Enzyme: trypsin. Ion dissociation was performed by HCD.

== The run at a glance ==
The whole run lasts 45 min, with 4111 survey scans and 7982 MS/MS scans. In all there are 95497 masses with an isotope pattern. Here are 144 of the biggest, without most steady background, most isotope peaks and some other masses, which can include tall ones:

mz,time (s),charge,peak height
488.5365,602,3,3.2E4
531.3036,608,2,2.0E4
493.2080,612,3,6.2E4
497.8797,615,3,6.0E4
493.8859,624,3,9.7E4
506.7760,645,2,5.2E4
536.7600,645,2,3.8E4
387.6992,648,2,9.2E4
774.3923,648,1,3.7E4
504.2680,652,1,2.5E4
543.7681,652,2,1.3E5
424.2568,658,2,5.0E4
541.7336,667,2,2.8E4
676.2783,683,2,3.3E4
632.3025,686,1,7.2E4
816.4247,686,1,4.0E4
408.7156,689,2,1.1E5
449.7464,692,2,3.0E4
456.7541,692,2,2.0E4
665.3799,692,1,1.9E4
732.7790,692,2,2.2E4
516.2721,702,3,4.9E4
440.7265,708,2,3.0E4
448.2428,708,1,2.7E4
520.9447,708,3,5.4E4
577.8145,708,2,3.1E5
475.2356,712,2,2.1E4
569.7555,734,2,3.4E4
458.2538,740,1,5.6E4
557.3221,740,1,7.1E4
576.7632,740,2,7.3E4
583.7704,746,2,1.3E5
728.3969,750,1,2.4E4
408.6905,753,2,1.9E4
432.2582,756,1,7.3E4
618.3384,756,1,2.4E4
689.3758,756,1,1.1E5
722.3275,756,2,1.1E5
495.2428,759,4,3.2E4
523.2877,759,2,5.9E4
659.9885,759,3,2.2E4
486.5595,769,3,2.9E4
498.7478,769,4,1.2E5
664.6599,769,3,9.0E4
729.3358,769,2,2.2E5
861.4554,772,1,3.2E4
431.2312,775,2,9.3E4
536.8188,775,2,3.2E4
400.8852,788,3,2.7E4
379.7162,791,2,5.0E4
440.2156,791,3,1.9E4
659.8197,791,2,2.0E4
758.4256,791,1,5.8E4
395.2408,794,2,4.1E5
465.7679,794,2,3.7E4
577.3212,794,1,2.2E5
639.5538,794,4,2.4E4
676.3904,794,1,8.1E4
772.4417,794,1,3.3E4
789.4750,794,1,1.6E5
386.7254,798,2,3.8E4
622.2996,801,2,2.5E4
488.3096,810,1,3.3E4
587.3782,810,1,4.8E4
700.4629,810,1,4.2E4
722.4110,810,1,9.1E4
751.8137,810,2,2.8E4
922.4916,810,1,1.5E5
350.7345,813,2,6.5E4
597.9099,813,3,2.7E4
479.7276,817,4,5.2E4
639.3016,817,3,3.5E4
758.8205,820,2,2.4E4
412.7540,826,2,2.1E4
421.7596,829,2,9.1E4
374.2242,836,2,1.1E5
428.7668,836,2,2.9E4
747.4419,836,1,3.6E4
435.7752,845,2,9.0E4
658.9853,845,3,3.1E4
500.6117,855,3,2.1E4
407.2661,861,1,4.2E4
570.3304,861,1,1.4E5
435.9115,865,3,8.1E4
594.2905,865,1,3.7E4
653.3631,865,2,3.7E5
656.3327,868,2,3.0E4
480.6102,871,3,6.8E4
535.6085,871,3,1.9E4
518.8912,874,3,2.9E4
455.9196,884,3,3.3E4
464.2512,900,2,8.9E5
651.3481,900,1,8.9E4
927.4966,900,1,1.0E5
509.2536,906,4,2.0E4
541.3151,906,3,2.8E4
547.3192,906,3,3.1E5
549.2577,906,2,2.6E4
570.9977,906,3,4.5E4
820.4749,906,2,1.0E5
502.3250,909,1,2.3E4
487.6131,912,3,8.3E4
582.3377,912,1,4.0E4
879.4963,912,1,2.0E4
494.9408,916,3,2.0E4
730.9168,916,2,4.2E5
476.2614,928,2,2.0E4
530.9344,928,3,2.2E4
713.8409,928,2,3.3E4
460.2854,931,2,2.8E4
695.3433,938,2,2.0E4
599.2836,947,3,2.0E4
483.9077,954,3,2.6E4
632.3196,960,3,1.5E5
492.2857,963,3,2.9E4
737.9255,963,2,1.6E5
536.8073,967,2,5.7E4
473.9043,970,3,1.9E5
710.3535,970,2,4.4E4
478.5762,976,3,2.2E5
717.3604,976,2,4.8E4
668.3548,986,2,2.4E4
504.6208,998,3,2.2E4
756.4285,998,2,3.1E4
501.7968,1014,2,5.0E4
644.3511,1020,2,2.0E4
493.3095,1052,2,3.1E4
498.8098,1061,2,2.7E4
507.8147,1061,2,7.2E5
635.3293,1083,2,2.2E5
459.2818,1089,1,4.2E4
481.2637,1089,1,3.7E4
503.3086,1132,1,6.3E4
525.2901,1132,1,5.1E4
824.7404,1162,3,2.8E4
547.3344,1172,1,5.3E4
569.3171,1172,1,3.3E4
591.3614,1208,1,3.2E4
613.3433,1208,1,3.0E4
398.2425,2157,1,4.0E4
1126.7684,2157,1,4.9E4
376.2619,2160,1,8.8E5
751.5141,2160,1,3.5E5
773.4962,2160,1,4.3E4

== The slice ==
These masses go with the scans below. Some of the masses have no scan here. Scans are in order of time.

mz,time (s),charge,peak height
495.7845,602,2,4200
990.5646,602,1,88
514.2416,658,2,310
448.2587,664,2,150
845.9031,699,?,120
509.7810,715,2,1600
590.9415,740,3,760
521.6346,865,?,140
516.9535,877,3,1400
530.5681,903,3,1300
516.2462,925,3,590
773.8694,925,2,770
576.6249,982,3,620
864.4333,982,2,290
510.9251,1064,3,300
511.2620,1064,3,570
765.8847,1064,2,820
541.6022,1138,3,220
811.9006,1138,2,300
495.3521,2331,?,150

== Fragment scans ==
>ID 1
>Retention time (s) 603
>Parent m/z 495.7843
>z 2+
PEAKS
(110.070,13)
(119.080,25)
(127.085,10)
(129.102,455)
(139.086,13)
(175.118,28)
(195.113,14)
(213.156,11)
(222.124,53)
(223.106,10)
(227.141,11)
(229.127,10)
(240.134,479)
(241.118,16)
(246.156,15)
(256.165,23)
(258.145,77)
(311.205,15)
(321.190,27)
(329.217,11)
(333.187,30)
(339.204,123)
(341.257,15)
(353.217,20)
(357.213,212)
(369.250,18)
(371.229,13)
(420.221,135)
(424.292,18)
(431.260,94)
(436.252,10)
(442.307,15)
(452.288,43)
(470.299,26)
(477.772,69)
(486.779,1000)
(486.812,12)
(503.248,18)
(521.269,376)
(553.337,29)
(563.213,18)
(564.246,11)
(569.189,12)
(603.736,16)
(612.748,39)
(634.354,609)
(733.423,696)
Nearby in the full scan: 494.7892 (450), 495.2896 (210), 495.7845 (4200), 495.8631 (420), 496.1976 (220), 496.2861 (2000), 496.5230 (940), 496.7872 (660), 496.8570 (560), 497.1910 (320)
Hits:
1) EKVLTSSAR [99%]
Peaks accounted for: 486.78: precursor-18^2, 733.42: y7, 634.35: y6, 240.13: b2-18, 521.27: y5, 357.21: b3, 420.22: y4, 339.20: b3-18, 431.26: y8^2, 258.15: b2, 452.29: b4-18, 333.19: y3, 553.34: b5-18, 175.12: y1, 470.30: b4, 241.12: b2-17, 246.16: y2, 341.26: KVL internal, 227.14: b4-17^2, 329.22: a3, 229.13: y2-17

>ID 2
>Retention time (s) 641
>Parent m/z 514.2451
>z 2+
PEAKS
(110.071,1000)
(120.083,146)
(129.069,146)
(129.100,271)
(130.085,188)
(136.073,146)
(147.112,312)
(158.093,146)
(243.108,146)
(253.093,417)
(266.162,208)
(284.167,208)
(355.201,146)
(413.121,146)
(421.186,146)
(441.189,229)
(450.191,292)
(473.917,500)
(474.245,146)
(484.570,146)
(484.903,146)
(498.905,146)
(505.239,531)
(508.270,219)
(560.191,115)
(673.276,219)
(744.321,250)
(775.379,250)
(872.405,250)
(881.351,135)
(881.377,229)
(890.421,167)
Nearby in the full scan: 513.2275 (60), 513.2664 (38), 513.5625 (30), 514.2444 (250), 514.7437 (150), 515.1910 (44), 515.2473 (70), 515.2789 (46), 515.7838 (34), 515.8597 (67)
Hits:
1) HDC[Carbamidomethyl]FLAHK [99%]
Peaks accounted for: 110.07: imm(H), 505.24: precursor-18^2, 253.09: b2, 147.11: y1, 744.32: b6, 775.38: y6, 872.41: y7-18, 441.19: b7^2, 881.38: b7, 673.28: b5, 266.16: y2-18, 284.17: y2, 130.09: y1-17, 890.42: y7, 120.08: imm(F), 413.12: b3, 560.19: b4

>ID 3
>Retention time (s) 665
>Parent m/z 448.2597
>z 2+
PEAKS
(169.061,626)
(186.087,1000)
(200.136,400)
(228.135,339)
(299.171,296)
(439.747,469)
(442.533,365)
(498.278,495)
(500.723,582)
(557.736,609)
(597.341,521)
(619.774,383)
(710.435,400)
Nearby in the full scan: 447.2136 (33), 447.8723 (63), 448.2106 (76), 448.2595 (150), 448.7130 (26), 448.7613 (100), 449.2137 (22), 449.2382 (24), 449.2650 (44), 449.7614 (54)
Hits:
1) GQIVSVHR [90%]
Peaks accounted for: 186.09: b2, 169.06: b2-17, 597.34: y5, 498.28: y4, 439.75: precursor-17^2, 710.44: y6, 299.17: b3

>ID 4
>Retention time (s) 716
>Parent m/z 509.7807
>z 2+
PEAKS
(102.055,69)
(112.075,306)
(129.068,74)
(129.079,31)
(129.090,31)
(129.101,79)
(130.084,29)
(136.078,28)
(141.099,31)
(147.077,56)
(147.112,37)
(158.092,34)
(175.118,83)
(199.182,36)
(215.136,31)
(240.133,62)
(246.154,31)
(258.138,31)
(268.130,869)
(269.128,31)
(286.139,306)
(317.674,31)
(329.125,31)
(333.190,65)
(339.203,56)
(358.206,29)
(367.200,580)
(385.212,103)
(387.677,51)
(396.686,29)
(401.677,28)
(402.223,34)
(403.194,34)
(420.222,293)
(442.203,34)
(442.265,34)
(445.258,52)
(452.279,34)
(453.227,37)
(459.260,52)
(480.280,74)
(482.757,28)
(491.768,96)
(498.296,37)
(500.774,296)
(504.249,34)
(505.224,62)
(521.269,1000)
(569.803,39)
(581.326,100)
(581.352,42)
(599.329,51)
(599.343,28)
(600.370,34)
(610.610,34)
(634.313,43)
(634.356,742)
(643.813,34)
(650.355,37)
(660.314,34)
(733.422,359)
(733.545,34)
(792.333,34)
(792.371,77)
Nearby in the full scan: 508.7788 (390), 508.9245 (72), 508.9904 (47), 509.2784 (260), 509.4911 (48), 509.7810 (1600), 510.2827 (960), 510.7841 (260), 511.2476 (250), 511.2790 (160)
Relative to scan 1, the neutral mass is about 27.99 Da heavier. The peaks in common include scan 1's y1, y2, y3, y4, y5, y6 and y7. Moved by the same mass, divided by the ion's charge: that scan's b2 to 286.14, b3 to 385.21, b4 to 498.30, y8^2 to 445.26.
Hits:
1) EK[Formyl]VLTSSAR [60%]
2) [Formyl]-EKVLTSSAR [25%]
Peaks accounted for, assuming the first: 521.27: y5, 268.13: b2-18, 634.36: y6, 367.20: b3-18, 733.42: y7, 286.14: b2, 500.77: precursor-18^2, 420.22: y4, 385.21: b3, 581.33: b5-18, 175.12: y1, 480.28: b4-18, 102.06: a1, 333.19: y3, 445.26: y8^2, 498.30: b4, 158.09: y1-17, 403.19: y4-17, 504.25: y5-17, 246.15: y2, 317.67: y6^2, 358.21: y7-18^2, 599.34: b5

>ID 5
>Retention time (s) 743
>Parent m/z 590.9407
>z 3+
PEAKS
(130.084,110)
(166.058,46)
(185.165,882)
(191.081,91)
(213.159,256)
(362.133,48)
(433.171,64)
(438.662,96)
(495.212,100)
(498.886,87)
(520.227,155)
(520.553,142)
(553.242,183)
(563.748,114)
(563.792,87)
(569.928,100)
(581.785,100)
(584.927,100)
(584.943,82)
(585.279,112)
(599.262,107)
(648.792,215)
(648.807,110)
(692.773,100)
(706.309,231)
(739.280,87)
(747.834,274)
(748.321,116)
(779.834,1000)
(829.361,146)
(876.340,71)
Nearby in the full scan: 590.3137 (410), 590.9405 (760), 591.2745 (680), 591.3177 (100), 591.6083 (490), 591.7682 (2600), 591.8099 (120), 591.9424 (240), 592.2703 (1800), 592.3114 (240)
Hits:
1) LVM[Oxidation]DVAHIHE[Methyl]EC[Carbamidomethyl]C[Carbamidomethyl]K [45%]
2) LVM[Oxidation]DVAHIHEE[Methyl]C[Carbamidomethyl]C[Carbamidomethyl]K [45%]
Peaks accounted for, assuming the first: 779.83: y12^2, 185.17: a2, 213.16: b2, 706.31: y11^2, 648.79: y10^2, 553.24: y13^3, 829.36: y13^2, 563.75: y8^2, 130.08: y1-17, 599.26: y9^2, 495.21: y7^2, 584.93: precursor-18^3, 739.28: y5, 876.34: y6

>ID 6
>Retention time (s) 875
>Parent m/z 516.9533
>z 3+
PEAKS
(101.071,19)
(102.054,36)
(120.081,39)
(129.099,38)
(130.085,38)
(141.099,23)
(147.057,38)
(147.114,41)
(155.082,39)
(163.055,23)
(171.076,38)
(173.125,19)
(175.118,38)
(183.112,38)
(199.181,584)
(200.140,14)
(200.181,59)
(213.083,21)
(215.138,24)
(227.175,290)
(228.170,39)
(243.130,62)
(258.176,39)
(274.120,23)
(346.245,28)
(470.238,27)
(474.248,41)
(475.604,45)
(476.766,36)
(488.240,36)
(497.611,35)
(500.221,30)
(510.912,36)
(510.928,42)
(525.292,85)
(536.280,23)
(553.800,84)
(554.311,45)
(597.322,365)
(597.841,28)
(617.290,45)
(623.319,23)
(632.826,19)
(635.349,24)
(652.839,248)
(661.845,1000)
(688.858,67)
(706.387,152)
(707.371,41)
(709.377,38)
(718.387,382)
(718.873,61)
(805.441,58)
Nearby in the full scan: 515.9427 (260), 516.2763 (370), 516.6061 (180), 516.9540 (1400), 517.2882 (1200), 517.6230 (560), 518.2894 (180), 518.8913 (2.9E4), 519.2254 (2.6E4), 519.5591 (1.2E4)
Hits:
1) LIESLITMTSRD[Methyl]R [20%]
2) LIESLITMTSR[Methyl]DR [15%]
Peaks accounted for, assuming the first: 661.85: y11^2, 199.18: a2, 718.39: y12^2, 597.32: y10^2, 227.18: b2, 652.84: y11-18^2, 553.80: y9^2, 175.12: y1, 709.38: y12-18^2, 215.14: IT internal

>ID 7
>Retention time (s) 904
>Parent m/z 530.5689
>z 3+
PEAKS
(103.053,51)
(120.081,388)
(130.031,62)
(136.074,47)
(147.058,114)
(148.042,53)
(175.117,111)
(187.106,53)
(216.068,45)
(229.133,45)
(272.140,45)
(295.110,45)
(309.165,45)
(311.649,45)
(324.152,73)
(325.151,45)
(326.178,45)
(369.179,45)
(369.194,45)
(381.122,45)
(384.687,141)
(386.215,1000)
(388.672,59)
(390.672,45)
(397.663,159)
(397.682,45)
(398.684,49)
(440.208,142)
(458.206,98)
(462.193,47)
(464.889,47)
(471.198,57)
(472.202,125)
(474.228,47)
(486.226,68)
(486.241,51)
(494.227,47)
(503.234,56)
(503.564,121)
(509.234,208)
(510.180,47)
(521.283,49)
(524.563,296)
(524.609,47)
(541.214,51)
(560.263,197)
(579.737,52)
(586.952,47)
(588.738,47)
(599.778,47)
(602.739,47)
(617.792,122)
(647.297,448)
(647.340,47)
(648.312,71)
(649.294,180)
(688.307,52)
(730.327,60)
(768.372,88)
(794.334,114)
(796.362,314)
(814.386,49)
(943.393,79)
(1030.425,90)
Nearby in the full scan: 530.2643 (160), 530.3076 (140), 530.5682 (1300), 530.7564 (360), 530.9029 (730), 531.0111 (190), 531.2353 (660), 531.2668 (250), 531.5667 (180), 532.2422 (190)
Hits:
1) DVRDYFM[Oxidation]SC[Propionamide]PNR [90%]
Peaks accounted for: 386.22: y3, 647.30: y5, 120.08: imm(F), 796.36: b6, 524.56: precursor-18^3, 509.23: precursor-64^3, 560.26: y4, 649.29: b5, 397.66: y6^2, 472.20: b7^2, 794.33: y6, 175.12: y1, 1030.43: b8, 768.37: a6, 943.39: b7, 324.15: y5^2, 486.23: b4, 730.33: y6-64, 471.20: y7^2, 187.11: a2, 688.31: y10^2, 398.68: b6^2, 136.07: imm(Y), 462.19: y7-18^2, 602.74: b9^2, 272.14: y2-17, 295.11: FM[Oxidation] internal, 325.15: b5^2, 369.19: y3-17

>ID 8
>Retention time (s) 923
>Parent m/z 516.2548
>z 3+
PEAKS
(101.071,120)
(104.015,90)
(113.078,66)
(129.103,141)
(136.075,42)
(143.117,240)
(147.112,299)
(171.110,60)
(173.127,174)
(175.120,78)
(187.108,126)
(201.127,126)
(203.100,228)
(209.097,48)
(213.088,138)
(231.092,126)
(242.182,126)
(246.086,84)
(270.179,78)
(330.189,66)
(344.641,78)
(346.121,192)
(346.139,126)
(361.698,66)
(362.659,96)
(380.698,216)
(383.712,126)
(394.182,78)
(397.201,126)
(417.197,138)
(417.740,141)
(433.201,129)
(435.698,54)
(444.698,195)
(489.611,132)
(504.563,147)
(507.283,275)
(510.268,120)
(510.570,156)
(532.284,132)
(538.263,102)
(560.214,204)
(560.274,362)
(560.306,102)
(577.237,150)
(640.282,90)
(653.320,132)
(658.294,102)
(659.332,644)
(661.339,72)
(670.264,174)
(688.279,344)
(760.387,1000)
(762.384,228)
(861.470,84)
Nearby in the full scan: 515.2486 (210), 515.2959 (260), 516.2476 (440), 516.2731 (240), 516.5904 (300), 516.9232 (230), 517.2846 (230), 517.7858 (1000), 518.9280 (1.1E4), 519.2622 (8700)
Hits:
1) TEDVDQVTVYSYK [90%]
Peaks accounted for: 760.39: y6, 659.33: y5, 560.27: y4, 688.28: b6, 147.11: y1, 203.10: a2, 380.70: y6^2, 560.21: b5, 346.12: b3, 670.26: b6-18, 510.57: precursor-17^3, 213.09: b2-18, 231.09: b2, 397.20: y3, 101.07: imm(Q), 136.08: imm(Y)

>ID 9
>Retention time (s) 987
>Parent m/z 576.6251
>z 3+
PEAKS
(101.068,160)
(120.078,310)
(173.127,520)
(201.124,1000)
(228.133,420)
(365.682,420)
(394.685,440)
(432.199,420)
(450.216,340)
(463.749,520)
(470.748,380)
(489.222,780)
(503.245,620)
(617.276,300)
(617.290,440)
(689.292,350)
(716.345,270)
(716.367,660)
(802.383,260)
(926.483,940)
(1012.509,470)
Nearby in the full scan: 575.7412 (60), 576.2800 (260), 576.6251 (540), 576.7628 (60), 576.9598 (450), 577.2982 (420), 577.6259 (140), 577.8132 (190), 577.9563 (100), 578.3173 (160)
Hits:
1) TVE[Methyl]AC[Carbamidomethyl]NLPIVQGPC[Carbamidomethyl]R [85%]
Peaks accounted for: 201.12: b2, 926.48: y8, 489.22: y4, 173.13: a2, 463.75: y8^2, 1012.51: b9, 228.13: NL internal, 432.20: y3, 689.29: b6, 617.28: y5, 716.35: y6, 802.38: b7

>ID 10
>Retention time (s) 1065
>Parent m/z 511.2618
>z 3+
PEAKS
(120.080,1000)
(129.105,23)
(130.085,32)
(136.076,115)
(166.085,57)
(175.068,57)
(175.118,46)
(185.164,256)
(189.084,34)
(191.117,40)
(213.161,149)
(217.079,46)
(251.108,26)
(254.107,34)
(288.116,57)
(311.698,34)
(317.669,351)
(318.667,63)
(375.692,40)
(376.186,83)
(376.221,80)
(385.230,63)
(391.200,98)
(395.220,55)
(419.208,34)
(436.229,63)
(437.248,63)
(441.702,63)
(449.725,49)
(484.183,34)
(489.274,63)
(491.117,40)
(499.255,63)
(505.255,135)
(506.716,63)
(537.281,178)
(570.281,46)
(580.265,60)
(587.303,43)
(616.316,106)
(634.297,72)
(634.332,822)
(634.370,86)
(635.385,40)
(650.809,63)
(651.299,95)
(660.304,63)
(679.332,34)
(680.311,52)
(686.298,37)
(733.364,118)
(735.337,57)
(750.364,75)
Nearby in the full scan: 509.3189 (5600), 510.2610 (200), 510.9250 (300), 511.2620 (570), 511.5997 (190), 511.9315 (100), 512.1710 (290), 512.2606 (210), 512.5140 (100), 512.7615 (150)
Hits:
1) VLYSSEAFPTNFR isolated at M+1 [99%]
Peaks accounted for: 120.08: imm(F), 634.33: y5, 317.67: y5^2, 185.16: a2, 537.28: y4, 213.16: b2, 505.26: precursor-17^3, 136.08: imm(Y), 616.32: y5-18, 391.20: y6^2, 651.30: y11-17^2, 376.22: b3, 750.36: b7, 436.23: y3, 650.81: y11-18^2, 288.12: SEA internal, 175.12: y1, 419.21: y3-17, 679.33: b6

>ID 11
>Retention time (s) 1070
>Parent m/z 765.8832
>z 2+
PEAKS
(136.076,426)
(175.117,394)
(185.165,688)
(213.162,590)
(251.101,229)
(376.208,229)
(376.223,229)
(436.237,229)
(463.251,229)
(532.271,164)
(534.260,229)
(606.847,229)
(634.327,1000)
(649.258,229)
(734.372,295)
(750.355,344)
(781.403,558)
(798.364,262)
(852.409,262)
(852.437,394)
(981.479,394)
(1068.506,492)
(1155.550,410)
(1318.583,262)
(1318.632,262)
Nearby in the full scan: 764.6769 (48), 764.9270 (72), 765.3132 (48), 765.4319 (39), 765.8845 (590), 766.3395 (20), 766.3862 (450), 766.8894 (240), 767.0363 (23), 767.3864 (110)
Hits:
1) VLYSSEAFPTNFR [99%]
Peaks accounted for: 634.33: y5, 185.17: a2, 213.16: b2, 781.40: y6, 1068.51: y9, 136.08: imm(Y), 1155.55: y10, 175.12: y1, 852.44: y7, 981.48: y8, 750.36: b7, 1318.58: y11, 251.10: YS internal, 376.22: b3, 436.24: y3, 463.25: b4, 532.27: b5-18

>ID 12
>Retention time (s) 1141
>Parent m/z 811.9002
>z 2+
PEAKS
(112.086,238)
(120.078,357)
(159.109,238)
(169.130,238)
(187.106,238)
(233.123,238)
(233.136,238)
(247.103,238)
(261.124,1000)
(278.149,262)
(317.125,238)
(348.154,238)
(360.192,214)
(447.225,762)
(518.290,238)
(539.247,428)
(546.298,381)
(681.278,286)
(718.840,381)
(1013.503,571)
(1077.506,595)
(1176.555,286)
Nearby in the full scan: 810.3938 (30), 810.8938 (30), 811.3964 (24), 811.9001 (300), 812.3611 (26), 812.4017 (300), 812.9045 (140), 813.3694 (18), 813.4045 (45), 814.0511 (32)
Hits:
1) VSPYVPWIEETM[Oxidation]R [90%]
Peaks accounted for: 447.23: b4, 1077.51: y8, 539.25: y8^2, 546.30: b5, 718.84: y11^2, 681.28: y5, 1176.56: y9, 112.09: imm(R-17), 159.11: a2, 187.11: b2, 348.15: SPY internal, 518.29: a5

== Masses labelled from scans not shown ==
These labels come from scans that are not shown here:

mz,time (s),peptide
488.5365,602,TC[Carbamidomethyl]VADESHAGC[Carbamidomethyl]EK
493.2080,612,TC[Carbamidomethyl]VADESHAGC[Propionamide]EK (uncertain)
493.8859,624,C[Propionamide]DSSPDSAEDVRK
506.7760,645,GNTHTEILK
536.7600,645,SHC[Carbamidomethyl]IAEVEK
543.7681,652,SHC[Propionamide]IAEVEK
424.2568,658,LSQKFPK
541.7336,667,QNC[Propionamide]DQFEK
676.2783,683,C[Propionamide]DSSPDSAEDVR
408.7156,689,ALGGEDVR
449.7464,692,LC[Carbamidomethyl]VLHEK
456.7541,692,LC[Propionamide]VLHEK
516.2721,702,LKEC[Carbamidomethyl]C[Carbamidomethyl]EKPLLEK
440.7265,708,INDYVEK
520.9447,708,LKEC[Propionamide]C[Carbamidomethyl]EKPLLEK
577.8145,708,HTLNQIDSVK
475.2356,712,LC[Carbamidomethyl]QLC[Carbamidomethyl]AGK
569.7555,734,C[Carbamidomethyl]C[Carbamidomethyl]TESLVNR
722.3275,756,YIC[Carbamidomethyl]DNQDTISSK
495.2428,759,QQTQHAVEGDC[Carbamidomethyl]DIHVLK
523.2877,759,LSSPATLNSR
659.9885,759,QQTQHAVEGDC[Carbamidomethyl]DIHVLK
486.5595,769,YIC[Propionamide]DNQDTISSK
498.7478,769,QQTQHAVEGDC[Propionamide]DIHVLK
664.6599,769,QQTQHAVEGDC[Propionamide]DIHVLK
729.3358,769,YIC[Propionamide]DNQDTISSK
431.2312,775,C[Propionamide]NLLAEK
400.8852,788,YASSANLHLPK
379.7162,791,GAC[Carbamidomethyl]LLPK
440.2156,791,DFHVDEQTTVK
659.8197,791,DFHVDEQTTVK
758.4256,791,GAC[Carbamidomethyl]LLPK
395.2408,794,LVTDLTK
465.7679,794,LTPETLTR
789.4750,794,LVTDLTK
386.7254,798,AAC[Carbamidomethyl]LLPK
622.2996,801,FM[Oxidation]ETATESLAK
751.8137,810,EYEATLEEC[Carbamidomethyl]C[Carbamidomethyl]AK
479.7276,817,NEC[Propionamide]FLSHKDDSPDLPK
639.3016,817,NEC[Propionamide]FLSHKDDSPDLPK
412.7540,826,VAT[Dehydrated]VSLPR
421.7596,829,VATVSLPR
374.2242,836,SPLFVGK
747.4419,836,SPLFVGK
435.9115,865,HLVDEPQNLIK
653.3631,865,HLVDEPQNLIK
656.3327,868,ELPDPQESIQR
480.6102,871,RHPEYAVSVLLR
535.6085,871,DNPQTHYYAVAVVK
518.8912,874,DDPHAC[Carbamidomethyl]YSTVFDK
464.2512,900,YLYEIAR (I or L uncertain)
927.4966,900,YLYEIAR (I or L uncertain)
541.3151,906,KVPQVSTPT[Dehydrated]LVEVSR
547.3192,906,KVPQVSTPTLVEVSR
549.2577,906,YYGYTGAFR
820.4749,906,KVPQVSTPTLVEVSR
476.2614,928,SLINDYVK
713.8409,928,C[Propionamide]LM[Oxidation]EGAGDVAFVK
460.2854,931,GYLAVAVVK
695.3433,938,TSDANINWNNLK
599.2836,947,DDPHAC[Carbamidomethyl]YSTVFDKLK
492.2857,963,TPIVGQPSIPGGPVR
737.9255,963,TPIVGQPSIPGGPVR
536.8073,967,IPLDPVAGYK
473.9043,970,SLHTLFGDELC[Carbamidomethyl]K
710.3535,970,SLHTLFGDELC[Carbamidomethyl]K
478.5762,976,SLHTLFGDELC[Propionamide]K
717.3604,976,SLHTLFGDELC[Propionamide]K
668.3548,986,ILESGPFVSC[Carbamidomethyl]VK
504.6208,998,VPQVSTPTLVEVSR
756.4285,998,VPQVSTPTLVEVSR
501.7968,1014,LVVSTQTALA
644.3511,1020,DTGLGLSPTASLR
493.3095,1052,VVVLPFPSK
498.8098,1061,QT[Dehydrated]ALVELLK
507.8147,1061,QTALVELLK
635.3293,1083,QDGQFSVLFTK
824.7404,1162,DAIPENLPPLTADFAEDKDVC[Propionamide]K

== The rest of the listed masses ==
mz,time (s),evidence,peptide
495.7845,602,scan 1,EKVLTSSAR
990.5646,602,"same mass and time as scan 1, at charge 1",EKVLTSSAR
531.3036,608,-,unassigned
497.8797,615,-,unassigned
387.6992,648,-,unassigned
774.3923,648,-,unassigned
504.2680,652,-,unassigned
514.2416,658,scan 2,HDC[Carbamidomethyl]FLAHK
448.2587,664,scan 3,GQIVSVHR
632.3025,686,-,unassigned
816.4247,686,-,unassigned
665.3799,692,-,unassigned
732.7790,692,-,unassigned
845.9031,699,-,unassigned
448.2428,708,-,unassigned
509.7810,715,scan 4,EK[Formyl]VLTSSAR (site uncertain)
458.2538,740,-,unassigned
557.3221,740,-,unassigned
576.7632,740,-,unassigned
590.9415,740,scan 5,LVM[Oxidation]DVAHIHE[Methyl]EC[Carbamidomethyl]C[Carbamidomethyl]K (site uncertain)
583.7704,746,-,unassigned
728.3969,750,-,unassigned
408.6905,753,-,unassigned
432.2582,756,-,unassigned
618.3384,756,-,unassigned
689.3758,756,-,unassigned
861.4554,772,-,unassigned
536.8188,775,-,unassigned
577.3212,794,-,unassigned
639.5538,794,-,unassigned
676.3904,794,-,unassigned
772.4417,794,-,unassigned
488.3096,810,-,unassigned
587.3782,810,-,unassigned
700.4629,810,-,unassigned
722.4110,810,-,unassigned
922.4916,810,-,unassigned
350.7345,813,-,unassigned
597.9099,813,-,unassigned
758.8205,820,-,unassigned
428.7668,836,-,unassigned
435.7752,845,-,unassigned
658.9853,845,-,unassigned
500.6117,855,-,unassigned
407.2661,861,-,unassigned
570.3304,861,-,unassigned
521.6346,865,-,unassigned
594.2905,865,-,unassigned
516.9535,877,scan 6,LIESLITMTSRD[Methyl]R (only a guess)
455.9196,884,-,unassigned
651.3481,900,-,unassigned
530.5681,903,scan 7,DVRDYFM[Oxidation]SC[Propionamide]PNR
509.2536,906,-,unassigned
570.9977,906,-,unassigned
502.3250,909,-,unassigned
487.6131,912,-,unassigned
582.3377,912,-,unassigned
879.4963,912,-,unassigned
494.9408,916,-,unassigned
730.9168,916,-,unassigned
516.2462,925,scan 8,TEDVDQVTVYSYK
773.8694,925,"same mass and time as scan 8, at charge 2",TEDVDQVTVYSYK
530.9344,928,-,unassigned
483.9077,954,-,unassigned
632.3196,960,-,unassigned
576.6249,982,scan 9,TVE[Methyl]AC[Carbamidomethyl]NLPIVQGPC[Carbamidomethyl]R
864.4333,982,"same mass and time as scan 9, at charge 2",TVE[Methyl]AC[Carbamidomethyl]NLPIVQGPC[Carbamidomethyl]R
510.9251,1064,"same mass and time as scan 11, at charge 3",VLYSSEAFPTNFR
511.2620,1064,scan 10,VLYSSEAFPTNFR isolated at M+1
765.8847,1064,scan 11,VLYSSEAFPTNFR
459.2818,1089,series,"probably a PEG-type polymer or detergent, in a series with steps of C2H4O"
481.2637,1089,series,"probably a PEG-type polymer or detergent, in a series with steps of C2H4O"
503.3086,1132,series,"probably a PEG-type polymer or detergent, in a series with steps of C2H4O"
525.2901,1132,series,"probably a PEG-type polymer or detergent, in a series with steps of C2H4O"
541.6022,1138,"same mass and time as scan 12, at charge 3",VSPYVPWIEETM[Oxidation]R
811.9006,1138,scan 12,VSPYVPWIEETM[Oxidation]R
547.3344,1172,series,"probably a PEG-type polymer or detergent, in a series with steps of C2H4O"
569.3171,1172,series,"probably a PEG-type polymer or detergent, in a series with steps of C2H4O"
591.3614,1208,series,"probably a PEG-type polymer or detergent, in a series with steps of C2H4O"
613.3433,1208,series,"probably a PEG-type polymer or detergent, in a series with steps of C2H4O"
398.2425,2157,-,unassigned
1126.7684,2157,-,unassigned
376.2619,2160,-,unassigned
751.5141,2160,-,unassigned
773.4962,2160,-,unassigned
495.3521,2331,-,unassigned